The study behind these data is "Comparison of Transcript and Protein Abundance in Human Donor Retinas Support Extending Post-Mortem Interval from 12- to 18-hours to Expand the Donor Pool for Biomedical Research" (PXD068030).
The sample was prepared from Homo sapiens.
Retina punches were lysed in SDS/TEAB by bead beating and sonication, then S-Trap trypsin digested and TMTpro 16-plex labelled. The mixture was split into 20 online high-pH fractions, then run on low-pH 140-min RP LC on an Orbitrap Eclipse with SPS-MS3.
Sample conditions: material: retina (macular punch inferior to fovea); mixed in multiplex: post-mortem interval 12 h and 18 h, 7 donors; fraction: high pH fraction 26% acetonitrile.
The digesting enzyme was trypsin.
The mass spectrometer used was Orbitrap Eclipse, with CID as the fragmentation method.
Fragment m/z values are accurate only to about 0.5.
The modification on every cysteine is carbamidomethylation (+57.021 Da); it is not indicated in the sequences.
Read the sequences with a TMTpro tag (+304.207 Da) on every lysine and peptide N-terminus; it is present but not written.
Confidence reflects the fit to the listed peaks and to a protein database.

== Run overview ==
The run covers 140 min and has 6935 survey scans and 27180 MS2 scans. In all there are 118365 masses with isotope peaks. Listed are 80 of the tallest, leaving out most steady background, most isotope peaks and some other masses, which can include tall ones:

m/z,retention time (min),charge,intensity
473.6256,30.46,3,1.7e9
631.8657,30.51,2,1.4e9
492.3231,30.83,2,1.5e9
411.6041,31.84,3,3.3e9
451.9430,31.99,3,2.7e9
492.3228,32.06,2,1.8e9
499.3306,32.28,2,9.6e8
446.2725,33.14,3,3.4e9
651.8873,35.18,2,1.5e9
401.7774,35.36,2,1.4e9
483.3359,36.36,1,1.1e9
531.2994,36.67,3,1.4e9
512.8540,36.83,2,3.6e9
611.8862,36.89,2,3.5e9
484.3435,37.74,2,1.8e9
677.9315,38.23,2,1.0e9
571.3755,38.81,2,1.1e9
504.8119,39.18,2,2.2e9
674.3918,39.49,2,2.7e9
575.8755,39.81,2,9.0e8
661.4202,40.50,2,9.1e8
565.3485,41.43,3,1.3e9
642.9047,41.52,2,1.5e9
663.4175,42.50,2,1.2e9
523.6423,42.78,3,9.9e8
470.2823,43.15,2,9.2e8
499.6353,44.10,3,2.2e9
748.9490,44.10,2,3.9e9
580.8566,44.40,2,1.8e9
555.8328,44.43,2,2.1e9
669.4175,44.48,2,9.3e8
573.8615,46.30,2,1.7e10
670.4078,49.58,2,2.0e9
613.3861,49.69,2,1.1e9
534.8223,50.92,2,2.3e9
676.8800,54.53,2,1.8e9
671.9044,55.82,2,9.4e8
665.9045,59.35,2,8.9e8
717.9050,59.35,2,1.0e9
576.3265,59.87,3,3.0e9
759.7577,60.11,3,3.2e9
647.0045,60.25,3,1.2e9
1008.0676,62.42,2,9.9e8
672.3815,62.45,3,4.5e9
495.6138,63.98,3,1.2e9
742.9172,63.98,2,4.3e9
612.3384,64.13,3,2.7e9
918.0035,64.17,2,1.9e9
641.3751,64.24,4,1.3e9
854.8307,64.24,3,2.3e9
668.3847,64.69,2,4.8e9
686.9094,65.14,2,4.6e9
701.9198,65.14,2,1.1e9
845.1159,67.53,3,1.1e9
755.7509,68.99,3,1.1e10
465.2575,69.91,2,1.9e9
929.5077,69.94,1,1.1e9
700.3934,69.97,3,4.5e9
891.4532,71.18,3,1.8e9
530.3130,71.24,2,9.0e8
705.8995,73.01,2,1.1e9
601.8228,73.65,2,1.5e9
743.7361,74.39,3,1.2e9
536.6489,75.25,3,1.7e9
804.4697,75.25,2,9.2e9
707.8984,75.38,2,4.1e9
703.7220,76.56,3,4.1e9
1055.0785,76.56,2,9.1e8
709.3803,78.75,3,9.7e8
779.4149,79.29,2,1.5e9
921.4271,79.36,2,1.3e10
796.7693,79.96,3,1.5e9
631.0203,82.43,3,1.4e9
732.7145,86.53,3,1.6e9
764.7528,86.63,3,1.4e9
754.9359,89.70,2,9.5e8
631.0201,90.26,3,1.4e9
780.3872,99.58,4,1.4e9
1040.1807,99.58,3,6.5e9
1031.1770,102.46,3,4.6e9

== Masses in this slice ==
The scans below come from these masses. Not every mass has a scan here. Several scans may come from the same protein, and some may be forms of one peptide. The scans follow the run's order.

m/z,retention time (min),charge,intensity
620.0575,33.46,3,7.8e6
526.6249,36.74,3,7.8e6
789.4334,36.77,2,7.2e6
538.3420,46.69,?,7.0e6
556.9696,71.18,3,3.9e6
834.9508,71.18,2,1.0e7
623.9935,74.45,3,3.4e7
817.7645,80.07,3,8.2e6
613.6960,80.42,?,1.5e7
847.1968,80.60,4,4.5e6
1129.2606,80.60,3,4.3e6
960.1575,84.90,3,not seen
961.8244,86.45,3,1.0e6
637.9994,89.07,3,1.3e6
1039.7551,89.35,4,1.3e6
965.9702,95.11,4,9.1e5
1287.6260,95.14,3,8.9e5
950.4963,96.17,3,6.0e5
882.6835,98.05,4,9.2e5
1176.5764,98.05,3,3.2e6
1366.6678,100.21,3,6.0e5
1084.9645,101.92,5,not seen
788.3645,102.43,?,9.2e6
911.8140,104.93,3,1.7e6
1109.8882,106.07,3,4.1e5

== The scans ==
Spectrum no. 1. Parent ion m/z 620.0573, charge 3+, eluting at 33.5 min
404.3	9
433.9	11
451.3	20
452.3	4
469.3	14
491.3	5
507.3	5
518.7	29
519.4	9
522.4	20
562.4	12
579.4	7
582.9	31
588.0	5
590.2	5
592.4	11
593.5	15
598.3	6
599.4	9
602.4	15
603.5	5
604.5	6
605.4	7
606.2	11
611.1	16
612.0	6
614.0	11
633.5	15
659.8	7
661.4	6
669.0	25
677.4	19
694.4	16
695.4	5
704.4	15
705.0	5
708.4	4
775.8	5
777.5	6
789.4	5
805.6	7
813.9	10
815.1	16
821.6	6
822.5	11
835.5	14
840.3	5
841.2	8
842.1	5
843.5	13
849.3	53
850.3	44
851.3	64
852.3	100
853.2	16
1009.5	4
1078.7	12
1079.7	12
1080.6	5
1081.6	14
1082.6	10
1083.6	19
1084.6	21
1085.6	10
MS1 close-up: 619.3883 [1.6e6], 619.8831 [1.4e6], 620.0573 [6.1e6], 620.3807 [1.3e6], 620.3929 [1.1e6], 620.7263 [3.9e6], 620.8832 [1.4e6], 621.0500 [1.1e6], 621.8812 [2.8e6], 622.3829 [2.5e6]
Putative peptide: KEAVQTAAK (confident)
From: Aspartyl aminopeptidase (DNPEP, Q9ULA0)
Annotated peaks: 433.9 b2^2+; 451.3 y1; 452.3 y1 M+1; 469.3 b3^2+; 518.7 b4^2+; 522.4 y2; 582.9 b5^2+; 593.5 y3; 633.5 b6^2+; 669.0 b7^2+; 694.4 y4; 695.4 y4 M+1; 704.4 b8^2+; 822.5 y5

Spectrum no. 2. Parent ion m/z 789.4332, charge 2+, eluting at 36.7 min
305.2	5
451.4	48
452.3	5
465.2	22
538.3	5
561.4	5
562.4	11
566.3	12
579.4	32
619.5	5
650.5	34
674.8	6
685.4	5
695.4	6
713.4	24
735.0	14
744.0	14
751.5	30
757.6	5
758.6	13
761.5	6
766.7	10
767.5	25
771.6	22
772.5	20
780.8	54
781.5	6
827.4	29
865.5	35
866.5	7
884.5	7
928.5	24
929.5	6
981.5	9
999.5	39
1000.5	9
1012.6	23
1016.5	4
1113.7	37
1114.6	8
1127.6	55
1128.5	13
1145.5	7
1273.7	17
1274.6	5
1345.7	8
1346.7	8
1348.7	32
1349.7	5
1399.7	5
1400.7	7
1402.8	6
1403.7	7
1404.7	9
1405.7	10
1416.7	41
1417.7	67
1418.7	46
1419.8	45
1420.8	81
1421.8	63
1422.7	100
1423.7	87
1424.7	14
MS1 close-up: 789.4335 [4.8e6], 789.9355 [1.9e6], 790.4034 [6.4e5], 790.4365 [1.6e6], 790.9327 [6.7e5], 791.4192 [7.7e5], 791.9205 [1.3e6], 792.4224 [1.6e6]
Putative peptide: FNEKEM[Oxidation]R (fairly confident)
From: 1-acyl-sn-glycerol-3-phosphate acyltransferase epsilon (AGPAT5, Q9NUQ2)
Annotated peaks: 305.2 y2-NH3; 451.4 y3; 538.3 a2; 566.3 b2; 695.4 b3; 780.8 prec-H2O^2+; 1012.6 y5; 1127.6 b4; 1128.5 b4 M+1; 1403.7 b6

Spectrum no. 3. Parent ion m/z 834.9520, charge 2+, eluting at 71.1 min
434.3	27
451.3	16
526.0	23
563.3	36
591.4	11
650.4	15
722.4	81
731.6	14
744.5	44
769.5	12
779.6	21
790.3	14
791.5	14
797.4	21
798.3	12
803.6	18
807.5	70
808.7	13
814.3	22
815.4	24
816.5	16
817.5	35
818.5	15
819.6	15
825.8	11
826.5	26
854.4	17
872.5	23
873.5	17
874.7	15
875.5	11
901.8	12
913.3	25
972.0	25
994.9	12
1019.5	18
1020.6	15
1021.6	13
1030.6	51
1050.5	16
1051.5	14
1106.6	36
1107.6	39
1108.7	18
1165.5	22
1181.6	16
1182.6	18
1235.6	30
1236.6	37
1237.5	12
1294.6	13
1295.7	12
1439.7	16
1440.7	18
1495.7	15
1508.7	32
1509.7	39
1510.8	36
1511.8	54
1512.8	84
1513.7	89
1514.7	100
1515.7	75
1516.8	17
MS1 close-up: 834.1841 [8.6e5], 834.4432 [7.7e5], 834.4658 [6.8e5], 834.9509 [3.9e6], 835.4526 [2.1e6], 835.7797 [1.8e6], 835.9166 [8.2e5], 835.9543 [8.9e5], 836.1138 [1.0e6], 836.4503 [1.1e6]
Putative peptide: EESFGPVMIISR (confident)
From: Cytosolic 10-formyltetrahydrofolate dehydrogenase (ALDH1L1, O75891)
Annotated peaks: 434.3 b1; 563.3 b2; 650.4 b3; 797.4 b4; 798.3 b4 M+1; 815.4 y7; 816.5 y7 M+1; 825.8 prec-H2O^2+; 854.4 b5; 872.5 y8; 1019.5 y9; 1020.6 y9 M+1; 1050.5 b7; 1051.5 b7 M+1; 1106.6 y10; 1181.6 b8; 1235.6 y11; 1294.6 b9; 1295.7 b9 M+1

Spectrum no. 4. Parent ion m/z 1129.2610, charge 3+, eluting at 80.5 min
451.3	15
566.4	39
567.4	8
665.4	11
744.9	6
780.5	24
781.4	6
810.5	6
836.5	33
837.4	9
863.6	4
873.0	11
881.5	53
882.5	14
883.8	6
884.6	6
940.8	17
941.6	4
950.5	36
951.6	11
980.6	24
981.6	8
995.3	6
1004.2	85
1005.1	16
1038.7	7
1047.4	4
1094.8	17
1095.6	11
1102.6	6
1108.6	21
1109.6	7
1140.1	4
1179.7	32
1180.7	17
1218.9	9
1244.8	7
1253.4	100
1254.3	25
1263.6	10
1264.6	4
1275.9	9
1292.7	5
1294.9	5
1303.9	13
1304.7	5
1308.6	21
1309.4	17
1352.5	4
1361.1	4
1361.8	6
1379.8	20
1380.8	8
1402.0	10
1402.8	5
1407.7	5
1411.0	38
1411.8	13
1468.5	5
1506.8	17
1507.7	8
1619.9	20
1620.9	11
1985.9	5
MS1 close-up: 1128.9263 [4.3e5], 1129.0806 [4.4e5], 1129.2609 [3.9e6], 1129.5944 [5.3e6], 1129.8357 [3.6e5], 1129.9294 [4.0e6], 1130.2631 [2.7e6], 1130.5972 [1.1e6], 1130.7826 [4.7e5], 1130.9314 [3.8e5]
Putative peptide: TSETINPTDGSVICQVSLAQVTDVDK (confident)
From: Cytosolic 10-formyltetrahydrofolate dehydrogenase (ALDH1L1, O75891)
Annotated peaks: 451.3 y1; 566.4 y2; 567.4 y2 M+1; 665.4 y3; 780.5 y4; 781.4 y4 M+1; 810.5 b13^2+; 836.5 b5; 837.4 b5 M+1; 863.6 y5-H2O; 881.5 y5; 882.5 y5 M+1; 940.8 y14^2+; 950.5 b6; 951.6 b6 M+1; 980.6 y6; 981.6 y6 M+1; 1004.2 b16^2+; 1038.7 b17-H2O^2+; 1108.6 y7; 1109.6 y7 M+1; 1179.7 y8; 1180.7 y8 M+1; 1218.9 y20^2+; 1253.4 b21^2+; 1263.6 b9; 1264.6 b9 M+1; 1275.9 y21^2+; 1292.7 y9; 1303.9 b22^2+; 1361.1 b23^2+; 1379.8 y10; 1380.8 y10 M+1; 1402.0 b24-H2O^2+; 1407.7 b11; 1411.0 b24^2+; 1468.5 b25^2+; 1506.8 b12; 1507.7 b12 M+1; 1619.9 b13; 1620.9 b13 M+1

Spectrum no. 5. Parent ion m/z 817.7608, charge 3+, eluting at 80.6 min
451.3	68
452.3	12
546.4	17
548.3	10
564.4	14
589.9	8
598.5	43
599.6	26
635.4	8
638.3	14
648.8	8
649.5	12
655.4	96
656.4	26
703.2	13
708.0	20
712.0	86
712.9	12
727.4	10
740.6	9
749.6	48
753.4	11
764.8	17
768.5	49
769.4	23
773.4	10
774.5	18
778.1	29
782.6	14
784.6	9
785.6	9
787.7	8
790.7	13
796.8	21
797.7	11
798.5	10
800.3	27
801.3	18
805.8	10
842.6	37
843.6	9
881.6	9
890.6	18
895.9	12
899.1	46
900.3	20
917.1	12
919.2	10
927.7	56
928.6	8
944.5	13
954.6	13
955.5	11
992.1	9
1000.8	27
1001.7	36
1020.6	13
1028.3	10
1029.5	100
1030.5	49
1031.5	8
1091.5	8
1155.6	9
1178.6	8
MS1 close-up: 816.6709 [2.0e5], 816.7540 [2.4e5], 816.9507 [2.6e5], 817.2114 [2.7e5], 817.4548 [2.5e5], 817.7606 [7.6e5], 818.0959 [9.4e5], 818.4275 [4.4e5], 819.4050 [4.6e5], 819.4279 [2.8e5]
Putative peptide: GLYDFEPENQGELGFK (confident)
From: Endophilin-A3 (SH3GL3, Q99963)
Annotated peaks: 451.3 y1; 452.3 y1 M+1; 598.5 y2; 655.4 y3; 656.4 y3 M+1; 712.0 y10^2+; 749.6 b10^2+; 753.4 b4; 768.5 y4; 769.4 y4 M+1; 778.1 b11^2+; 842.6 b12^2+; 899.1 b13^2+; 927.7 b14^2+; 954.6 y6; 992.1 b15-H2O^2+; 1029.5 b6; 1030.5 b6 M+1

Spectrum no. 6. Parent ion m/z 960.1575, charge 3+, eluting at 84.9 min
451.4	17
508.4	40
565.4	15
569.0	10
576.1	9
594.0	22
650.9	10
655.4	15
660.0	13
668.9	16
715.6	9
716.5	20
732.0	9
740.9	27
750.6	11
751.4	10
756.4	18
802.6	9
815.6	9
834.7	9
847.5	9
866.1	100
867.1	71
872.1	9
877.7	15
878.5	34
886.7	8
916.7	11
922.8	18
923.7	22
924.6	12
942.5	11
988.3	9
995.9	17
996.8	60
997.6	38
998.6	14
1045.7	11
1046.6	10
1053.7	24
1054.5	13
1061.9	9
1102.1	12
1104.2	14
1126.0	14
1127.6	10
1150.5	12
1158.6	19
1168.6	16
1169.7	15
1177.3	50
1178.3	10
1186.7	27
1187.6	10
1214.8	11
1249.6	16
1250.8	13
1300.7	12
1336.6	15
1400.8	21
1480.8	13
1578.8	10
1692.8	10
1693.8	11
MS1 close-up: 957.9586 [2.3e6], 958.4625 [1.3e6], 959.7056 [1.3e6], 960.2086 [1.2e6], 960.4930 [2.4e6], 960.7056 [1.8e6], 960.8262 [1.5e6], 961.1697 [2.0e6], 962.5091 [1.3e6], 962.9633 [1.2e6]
Putative peptide: GTGVSEDGELSIENPFGETFGK (confident)
From: Inner nuclear membrane protein Man1 (LEMD3, Q9Y2U8)
Annotated peaks: 451.4 y1; 508.4 y2; 594.0 y8^2+; 650.9 y9^2+; 655.4 y3; 660.0 b11-H2O^2+; 668.9 b11^2+; 716.5 b12-H2O^2+; 756.4 y4; 815.6 y12^2+; 872.1 y13^2+; 886.7 b15-H2O^2+; 942.5 y6; 1061.9 b18^2+; 1168.6 y8-H2O; 1169.7 y8-H2O M+1; 1177.3 b20-H2O^2+; 1186.7 y8; 1187.6 y8 M+1; 1214.8 b21^2+; 1249.6 b10; 1300.7 y9; 1336.6 b11; 1578.8 b13; 1692.8 b14; 1693.8 b14 M+1

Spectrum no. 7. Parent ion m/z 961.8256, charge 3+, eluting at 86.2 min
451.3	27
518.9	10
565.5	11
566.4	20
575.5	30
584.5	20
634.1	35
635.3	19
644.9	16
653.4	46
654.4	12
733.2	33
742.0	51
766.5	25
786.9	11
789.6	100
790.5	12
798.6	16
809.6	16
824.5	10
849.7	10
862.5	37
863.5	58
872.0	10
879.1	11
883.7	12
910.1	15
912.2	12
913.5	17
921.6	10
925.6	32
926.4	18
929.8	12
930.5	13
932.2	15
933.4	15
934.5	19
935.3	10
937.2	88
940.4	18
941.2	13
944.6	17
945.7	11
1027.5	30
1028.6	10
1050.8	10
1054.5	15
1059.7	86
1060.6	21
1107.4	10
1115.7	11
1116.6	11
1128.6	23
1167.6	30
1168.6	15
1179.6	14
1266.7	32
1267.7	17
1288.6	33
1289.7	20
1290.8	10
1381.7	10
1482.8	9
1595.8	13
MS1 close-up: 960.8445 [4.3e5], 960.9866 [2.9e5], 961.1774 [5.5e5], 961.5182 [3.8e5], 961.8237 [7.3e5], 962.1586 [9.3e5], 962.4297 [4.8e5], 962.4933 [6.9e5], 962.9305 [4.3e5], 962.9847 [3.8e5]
Putative peptide: EYQVETIVDTLCTNM[Oxidation]LSDK (confident)
From: Cullin-associated NEDD8-dissociated protein 1 (CAND1, Q86VP6)
Annotated peaks: 451.3 y1; 566.4 y2; 634.1 b8^2+; 644.9 y8^2+; 653.4 y3; 654.4 y3 M+1; 733.2 b10-H2O^2+; 742.0 b10^2+; 766.5 y4; 789.6 b11-H2O^2+; 798.6 b11^2+; 809.6 y11^2+; 824.5 b4; 913.5 y5; 1027.5 y6; 1028.6 y6 M+1; 1054.5 b6; 1059.7 b15^2+; 1128.6 y7; 1167.6 b7; 1168.6 b7 M+1; 1266.7 b8; 1267.7 b8 M+1; 1288.6 y8; 1289.7 y8 M+1; 1381.7 b9; 1482.8 b10; 1595.8 b11

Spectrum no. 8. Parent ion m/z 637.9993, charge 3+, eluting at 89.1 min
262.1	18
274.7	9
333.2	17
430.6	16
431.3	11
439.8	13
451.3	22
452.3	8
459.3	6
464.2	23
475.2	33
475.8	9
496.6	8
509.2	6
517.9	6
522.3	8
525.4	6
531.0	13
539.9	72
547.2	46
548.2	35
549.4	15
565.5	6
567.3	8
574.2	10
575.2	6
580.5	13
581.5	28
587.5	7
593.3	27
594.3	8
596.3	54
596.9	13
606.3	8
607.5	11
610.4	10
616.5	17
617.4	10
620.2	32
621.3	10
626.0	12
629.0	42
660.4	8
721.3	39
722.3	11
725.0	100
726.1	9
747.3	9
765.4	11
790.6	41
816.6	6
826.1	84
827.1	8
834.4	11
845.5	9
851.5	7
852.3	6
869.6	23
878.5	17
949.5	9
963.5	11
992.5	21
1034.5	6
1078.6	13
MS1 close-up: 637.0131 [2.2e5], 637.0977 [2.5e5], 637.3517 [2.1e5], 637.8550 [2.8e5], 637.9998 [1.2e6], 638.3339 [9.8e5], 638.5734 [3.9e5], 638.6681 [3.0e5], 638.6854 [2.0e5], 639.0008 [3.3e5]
Putative peptide: MDLTLAELQEMASR (confident)
From: Apoptosis-stimulating of p53 protein 2 (TP53BP2, Q13625)
Annotated peaks: 262.1 y2; 333.2 y3; 464.2 y4; 517.9 y9^2+; 531.0 b7-H2O^2+; 539.9 b7^2+; 565.5 y10-H2O^2+; 574.2 y10^2+; 587.5 b8-H2O^2+; 593.3 y5; 594.3 y5 M+1; 596.3 b8^2+; 660.4 b9^2+; 721.3 y6; 722.3 y6 M+1; 725.0 b10^2+; 747.3 b4-H2O; 765.4 b4; 790.6 b11^2+; 826.1 b12^2+; 834.4 y7; 869.6 b13^2+; 878.5 b5; 949.5 b6; 963.5 y8; 1034.5 y9; 1078.6 b7

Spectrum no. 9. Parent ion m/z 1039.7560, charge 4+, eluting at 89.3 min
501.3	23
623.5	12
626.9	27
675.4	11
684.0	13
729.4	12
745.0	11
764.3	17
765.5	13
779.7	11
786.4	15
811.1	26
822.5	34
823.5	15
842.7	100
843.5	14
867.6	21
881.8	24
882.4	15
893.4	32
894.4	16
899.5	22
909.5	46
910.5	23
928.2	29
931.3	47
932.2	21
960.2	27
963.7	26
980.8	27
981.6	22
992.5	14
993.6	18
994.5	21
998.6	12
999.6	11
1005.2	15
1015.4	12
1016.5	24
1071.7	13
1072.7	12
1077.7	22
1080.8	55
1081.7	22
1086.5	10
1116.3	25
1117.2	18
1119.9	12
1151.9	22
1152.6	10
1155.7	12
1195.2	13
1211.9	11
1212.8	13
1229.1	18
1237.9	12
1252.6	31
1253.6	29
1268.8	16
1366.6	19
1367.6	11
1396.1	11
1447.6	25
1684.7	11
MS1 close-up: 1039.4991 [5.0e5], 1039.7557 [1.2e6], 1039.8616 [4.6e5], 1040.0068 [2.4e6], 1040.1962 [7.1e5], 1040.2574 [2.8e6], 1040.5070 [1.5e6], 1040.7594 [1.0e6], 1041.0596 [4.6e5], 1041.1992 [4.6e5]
Putative peptide: IADAFSPASVDNQLNAQLAAGNPGYNPYVECQDSVR (confident)
From: Lipolysis-stimulated lipoprotein receptor (LSR, Q86X29)
Annotated peaks: 626.9 y10^2+; 675.4 b4; 684.0 y11^2+; 764.3 y6; 822.5 b5; 823.5 b5 M+1; 842.7 y14^2+; 893.4 y7; 894.4 y7 M+1; 899.5 y15^2+; 909.5 b6; 910.5 b6 M+1; 928.2 y16^2+; 963.7 y17^2+; 992.5 y8; 1071.7 b18-H2O^2+; 1077.7 b8; 1080.8 b18^2+; 1116.3 b19^2+; 1151.9 b20^2+; 1252.6 y10; 1253.6 y10 M+1; 1268.8 y23^2+; 1366.6 y11; 1367.6 y11 M+1

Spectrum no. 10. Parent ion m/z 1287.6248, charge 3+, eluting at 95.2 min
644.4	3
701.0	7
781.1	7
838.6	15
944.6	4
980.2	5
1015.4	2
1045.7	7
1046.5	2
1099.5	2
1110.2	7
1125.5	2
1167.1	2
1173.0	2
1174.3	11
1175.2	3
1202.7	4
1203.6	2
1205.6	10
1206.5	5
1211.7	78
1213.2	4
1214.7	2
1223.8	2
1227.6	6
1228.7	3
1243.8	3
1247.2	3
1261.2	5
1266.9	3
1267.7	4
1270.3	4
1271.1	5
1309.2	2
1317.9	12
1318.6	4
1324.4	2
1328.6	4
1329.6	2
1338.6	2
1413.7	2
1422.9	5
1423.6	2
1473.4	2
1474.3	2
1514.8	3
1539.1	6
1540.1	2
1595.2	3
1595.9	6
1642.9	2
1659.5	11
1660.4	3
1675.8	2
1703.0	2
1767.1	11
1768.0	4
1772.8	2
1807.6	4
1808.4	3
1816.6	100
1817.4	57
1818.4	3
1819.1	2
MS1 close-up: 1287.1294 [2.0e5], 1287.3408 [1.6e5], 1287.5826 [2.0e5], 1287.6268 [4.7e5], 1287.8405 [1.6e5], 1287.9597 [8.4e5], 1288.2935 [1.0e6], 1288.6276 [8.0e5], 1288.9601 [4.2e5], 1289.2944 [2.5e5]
Putative peptide: QTRPVQSWLCDPDAMEQGETPLTMLQSQVPN (confident)
From: Cullin-associated NEDD8-dissociated protein 1 (CAND1, Q86VP6)
Annotated peaks: 644.4 b8^2+; 701.0 b9^2+; 781.1 b10^2+; 838.6 b11^2+; 944.6 b13^2+; 980.2 b14^2+; 1045.7 b15^2+; 1110.2 b16^2+; 1174.3 b17^2+; 1202.7 b18^2+; 1227.6 y11; 1228.7 y11 M+1; 1317.9 b20^2+; 1328.6 y12; 1329.6 y12 M+1; 1422.9 b22^2+; 1473.4 b23^2+; 1514.8 y14; 1595.2 b25^2+; 1642.9 y15; 1659.5 b26^2+; 1767.1 b28^2+; 1816.6 b29^2+

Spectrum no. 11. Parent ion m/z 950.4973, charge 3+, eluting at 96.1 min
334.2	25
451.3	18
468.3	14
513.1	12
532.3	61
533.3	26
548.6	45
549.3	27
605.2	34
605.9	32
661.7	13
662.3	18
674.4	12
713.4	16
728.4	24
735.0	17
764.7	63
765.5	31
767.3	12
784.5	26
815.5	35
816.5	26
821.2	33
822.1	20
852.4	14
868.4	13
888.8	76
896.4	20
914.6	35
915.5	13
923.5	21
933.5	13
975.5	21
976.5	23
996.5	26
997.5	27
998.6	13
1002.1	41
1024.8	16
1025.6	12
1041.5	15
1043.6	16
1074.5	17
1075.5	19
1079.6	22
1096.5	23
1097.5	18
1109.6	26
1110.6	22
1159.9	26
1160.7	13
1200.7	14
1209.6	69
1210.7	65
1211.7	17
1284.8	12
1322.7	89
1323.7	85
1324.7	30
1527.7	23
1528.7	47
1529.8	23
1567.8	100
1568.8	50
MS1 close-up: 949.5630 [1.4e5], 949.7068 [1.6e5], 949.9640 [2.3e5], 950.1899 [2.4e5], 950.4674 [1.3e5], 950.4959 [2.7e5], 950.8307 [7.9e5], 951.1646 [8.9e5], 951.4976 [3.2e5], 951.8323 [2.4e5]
Putative peptide: FSLDEEAILPDQIVCSPVPM[Oxidation]LR (confident)
From: 5'-3' exoribonuclease 2 (XRN2, Q9H0D6)
Annotated peaks: 532.3 y4; 533.3 y4 M+1; 728.4 y6; 764.7 y13^2+; 767.3 b4; 815.5 y7; 821.2 y14^2+; 888.8 b13^2+; 896.4 b5; 975.5 y8; 1025.6 b6; 1074.5 y9; 1096.5 b7; 1097.5 b7 M+1; 1159.9 b18^2+; 1209.6 b8; 1210.7 b8 M+1; 1322.7 b9; 1323.7 b9 M+1; 1527.7 y13

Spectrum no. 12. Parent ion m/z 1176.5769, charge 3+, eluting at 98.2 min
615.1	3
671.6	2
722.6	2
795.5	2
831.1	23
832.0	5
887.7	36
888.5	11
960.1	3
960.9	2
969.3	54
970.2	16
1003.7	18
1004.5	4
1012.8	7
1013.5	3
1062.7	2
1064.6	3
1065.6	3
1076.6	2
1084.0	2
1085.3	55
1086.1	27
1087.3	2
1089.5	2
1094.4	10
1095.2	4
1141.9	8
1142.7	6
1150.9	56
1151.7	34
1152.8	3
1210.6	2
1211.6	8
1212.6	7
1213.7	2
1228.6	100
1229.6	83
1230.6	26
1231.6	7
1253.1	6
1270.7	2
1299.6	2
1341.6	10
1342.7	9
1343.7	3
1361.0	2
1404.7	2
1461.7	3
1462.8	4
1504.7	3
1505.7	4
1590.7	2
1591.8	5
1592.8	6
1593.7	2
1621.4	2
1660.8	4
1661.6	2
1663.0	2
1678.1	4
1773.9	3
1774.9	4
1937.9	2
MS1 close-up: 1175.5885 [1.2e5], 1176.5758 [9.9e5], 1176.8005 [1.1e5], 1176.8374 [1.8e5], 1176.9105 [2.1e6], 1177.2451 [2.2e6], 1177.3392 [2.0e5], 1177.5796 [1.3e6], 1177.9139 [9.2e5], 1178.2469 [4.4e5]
Putative peptide: SQTSQDLFSYQALYSYIPQNDDELELR (fairly confident)
From: Sorbin and SH3 domain-containing protein 1 (SORBS1, Q9BX66)
Annotated peaks: 615.1 y10^2+; 831.1 b12^2+; 887.7 b13^2+; 960.1 b14-H2O^2+; 969.3 b14^2+; 1003.7 b15-H2O^2+ or y8; 1064.6 b7; 1085.3 b16-H2O^2+; 1094.4 b16^2+; 1150.9 b17^2+; 1211.6 b8; 1212.6 b8 M+1; 1228.6 y10; 1229.6 y10 M+1; 1270.7 a9; 1341.6 y11; 1342.7 y11 M+1; 1461.7 b10; 1591.8 y13; 1660.8 b12; 1661.6 b12 M+1; 1773.9 b13

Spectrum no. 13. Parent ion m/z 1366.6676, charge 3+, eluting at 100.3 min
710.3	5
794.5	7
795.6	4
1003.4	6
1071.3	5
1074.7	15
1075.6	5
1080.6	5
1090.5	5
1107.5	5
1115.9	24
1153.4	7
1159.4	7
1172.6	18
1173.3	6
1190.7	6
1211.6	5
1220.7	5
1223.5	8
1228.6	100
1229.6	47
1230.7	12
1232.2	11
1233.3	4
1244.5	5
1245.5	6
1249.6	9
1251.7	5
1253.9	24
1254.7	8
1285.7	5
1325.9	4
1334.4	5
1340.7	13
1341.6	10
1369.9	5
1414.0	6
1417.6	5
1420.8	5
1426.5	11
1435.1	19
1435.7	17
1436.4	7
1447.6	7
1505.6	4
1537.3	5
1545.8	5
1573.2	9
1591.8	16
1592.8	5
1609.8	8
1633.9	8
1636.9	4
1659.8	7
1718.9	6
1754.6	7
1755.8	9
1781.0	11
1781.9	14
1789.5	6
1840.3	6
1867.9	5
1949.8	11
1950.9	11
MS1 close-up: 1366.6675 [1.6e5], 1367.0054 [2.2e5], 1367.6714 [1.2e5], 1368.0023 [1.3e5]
Putative peptide: VTPDRSQ[Deamidated]TSQDLFSYQALYSYIPQNDDELELR at M+1 (tentative) / VTPDRSQTSQ[Deamidated]DLFSYQALYSYIPQNDDELELR at M+1 (doubtful) / VTPDRSQTSQDLFSYQ[Deamidated]ALYSYIPQNDDELELR at M+1 (doubtful)
From: Sorbin and SH3 domain-containing protein 1 (SORBS1, Q9BX66)
Annotated peaks, taking the likeliest candidate: 1003.4 y8; 1115.9 b17^2+ or y18^2+; 1190.7 b8; 1211.6 y10-NH3; 1228.6 y10; 1229.6 y10 M+1; 1232.2 y31^3+; 1249.6 a9; 1253.9 b19^2+; 1426.5 b22-H2O^2+; 1435.1 b22^2+; 1591.8 y13; 1592.8 y13 M+1; 1633.9 b12; 1781.0 b13; 1781.9 b13 M+1

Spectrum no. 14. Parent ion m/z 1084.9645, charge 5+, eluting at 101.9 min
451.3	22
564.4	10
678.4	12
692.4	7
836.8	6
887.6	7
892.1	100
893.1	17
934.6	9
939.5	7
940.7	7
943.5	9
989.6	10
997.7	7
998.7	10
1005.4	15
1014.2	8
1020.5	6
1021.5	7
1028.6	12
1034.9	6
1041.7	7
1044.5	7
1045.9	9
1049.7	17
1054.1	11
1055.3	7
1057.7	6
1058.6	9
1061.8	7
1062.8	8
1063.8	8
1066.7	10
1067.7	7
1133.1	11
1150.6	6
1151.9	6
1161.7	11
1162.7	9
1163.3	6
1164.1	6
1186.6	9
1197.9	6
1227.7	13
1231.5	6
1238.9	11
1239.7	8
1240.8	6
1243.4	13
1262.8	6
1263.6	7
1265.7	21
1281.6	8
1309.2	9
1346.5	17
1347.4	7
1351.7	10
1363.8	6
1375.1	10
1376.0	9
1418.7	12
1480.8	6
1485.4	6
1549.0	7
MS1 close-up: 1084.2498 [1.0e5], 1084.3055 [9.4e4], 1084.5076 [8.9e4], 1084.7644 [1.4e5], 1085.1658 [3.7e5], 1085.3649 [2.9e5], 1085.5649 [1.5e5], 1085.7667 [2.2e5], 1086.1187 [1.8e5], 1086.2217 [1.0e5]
Putative peptide: YQGLQQQEAKPDGLVTDSSAELQSLEQQLEEAQTENFNIK at M+1 (leaning)
From: Early endosome antigen 1 (EEA1, Q15075), if the peptide is right
Annotated peaks: 451.3 y1; 564.4 y2; 678.4 y3; 892.1 b10^2+; 934.6 y13^2+; 939.5 y5; 940.7 b11^2+; 1005.4 b6-NH3; 1150.6 b7; 1163.3 y17^2+; 1262.8 b8-NH3; 1351.7 y9-NH3 or y31-H2O^3+; 1480.8 y10-NH3

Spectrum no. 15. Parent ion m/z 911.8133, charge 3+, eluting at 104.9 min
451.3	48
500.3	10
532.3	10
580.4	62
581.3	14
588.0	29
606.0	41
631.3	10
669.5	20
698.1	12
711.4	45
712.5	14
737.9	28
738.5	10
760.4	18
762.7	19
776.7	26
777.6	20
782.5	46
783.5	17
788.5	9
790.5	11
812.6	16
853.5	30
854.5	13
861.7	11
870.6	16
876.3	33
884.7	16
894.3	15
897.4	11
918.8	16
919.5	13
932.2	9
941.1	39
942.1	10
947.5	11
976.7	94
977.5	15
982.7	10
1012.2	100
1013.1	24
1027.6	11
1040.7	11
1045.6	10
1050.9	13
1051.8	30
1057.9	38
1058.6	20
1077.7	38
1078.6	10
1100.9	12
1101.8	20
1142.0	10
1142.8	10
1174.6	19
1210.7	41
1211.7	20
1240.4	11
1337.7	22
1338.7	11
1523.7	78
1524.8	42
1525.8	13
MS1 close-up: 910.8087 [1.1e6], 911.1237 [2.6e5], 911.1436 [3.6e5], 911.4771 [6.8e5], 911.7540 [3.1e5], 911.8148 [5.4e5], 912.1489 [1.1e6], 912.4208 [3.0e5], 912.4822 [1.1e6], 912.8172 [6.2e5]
Putative peptide: LQELEQEYGEPFLAAMEK (confident)
From: TERF1-interacting nuclear factor 2 (TINF2, Q9BSI4)
Annotated peaks: 451.3 y1; 580.4 y2; 581.3 y2 M+1; 606.0 y8^2+; 698.1 b9^2+; 711.4 y3; 712.5 y3 M+1; 762.7 b10^2+; 782.5 y4; 783.5 y4 M+1; 788.5 b4; 853.5 y5; 854.5 y5 M+1; 884.7 b12^2+; 932.2 b13-H2O^2+; 941.1 b13^2+; 976.7 b14^2+; 1012.2 b15^2+; 1027.6 b6-H2O; 1045.6 b6; 1077.7 b16^2+; 1142.0 b17^2+; 1174.6 b7; 1210.7 y8; 1211.7 y8 M+1; 1337.7 b8; 1338.7 b8 M+1; 1523.7 b10; 1524.8 b10 M+1

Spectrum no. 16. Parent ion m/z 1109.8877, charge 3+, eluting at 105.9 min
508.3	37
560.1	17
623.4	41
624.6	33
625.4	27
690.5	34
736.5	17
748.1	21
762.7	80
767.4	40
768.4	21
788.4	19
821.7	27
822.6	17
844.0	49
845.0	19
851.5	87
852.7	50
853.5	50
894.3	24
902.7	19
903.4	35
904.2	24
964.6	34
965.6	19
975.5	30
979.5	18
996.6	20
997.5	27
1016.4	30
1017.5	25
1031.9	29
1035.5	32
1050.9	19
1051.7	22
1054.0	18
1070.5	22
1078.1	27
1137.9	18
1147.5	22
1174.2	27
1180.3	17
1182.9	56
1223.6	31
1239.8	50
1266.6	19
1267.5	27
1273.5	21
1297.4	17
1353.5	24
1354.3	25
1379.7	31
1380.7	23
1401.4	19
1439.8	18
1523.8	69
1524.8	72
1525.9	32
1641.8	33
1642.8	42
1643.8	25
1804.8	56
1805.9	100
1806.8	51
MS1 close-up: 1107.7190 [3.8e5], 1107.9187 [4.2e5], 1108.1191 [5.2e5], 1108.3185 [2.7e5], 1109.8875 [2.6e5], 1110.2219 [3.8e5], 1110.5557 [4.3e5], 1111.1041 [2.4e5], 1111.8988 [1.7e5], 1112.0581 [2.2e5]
Putative peptide: LM[Oxidation]SDPDSSIIDFYPEDFAIDLN[Deamidated]GK (fairly confident)
From: 5'-3' exoribonuclease 2 (XRN2, Q9H0D6)
Annotated peaks: 508.3 y2; 623.4 y3; 690.5 b10^2+; 736.5 y4; 748.1 b11^2+; 762.7 y11^2+; 767.4 b4; 768.4 b4 M+1; 821.7 b12^2+; 844.0 y12^2+; 851.5 y5; 903.4 b13^2+; 964.6 y6; 965.6 y6 M+1; 979.5 b6; 1016.4 b15^2+; 1031.9 y15^2+; 1035.5 y7; 1137.9 b17-H2O^2+; 1147.5 b17^2+; 1266.6 b9; 1353.5 b21^2+; 1379.7 b10; 1380.7 b10 M+1; 1523.8 y11; 1524.8 y11 M+1; 1641.8 b12; 1642.8 b12 M+1; 1804.8 b13

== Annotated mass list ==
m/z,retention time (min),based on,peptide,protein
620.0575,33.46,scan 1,KEAVQTAAK,DNPEP
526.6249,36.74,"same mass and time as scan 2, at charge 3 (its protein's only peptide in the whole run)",FNEKEM[Oxidation]R,AGPAT5 (rests on one peptide)
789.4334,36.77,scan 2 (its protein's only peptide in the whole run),FNEKEM[Oxidation]R,AGPAT5 (rests on one peptide)
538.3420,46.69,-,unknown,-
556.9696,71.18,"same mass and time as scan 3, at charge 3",EESFGPVMIISR,ALDH1L1
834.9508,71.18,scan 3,EESFGPVMIISR,ALDH1L1
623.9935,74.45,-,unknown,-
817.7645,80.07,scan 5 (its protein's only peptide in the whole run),GLYDFEPENQGELGFK,SH3GL3 (rests on one peptide)
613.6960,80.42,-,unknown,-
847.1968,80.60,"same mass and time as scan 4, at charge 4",TSETINPTDGSVICQVSLAQVTDVDK,ALDH1L1
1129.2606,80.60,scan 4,TSETINPTDGSVICQVSLAQVTDVDK,ALDH1L1
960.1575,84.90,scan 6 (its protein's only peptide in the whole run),GTGVSEDGELSIENPFGETFGK,LEMD3 (rests on one peptide)
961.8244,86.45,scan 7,EYQVETIVDTLCTNM[Oxidation]LSDK,CAND1
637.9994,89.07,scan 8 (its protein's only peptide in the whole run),MDLTLAELQEMASR,TP53BP2 (rests on one peptide)
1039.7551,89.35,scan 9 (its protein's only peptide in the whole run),IADAFSPASVDNQLNAQLAAGNPGYNPYVECQDSVR,LSR (rests on one peptide)
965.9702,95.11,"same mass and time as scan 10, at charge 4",QTRPVQSWLCDPDAMEQGETPLTMLQSQVPN,CAND1
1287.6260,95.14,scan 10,QTRPVQSWLCDPDAMEQGETPLTMLQSQVPN,CAND1
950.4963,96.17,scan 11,FSLDEEAILPDQIVCSPVPM[Oxidation]LR,XRN2
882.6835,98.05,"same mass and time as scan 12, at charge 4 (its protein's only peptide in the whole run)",SQTSQDLFSYQALYSYIPQNDDELELR,SORBS1 (rests on one peptide)
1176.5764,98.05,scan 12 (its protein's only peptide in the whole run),SQTSQDLFSYQALYSYIPQNDDELELR,SORBS1 (rests on one peptide)
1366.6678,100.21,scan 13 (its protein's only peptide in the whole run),VTPDRSQ[Deamidated]TSQDLFSYQALYSYIPQNDDELELR at M+1 (uncertain),SORBS1 (rests on one peptide)
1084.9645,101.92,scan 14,YQGLQQQEAKPDGLVTDSSAELQSLEQQLEEAQTENFNIK at M+1 (uncertain),"EEA1, if the peptide is right"
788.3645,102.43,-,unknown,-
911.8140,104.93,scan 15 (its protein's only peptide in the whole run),LQELEQEYGEPFLAAMEK,TINF2 (rests on one peptide)
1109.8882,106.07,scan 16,LM[Oxidation]SDPDSSIIDFYPEDFAIDLN[Deamidated]GK,XRN2

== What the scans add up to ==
- Scans 3 and 4: 2 peptides of Cytosolic 10-formyltetrahydrofolate dehydrogenase (ALDH1L1, O75891). These scans cover residues 438-463 and 803-814 of its 902 residues.
- Scans 7 and 10: 2 peptides of Cullin-associated NEDD8-dissociated protein 1 (CAND1, Q86VP6). These scans cover residues 81-99 and 404-434 of its 1230 residues.
- Scans 11 and 16: 2 peptides of 5'-3' exoribonuclease 2 (XRN2, Q9H0D6). These scans cover residues 617-640 and 722-743 of its 950 residues.
- Scans 12 and 13: 2 peptides of Sorbin and SH3 domain-containing protein 1 (SORBS1, Q9BX66). These scans cover residues 1222-1253 of its 1292 residues.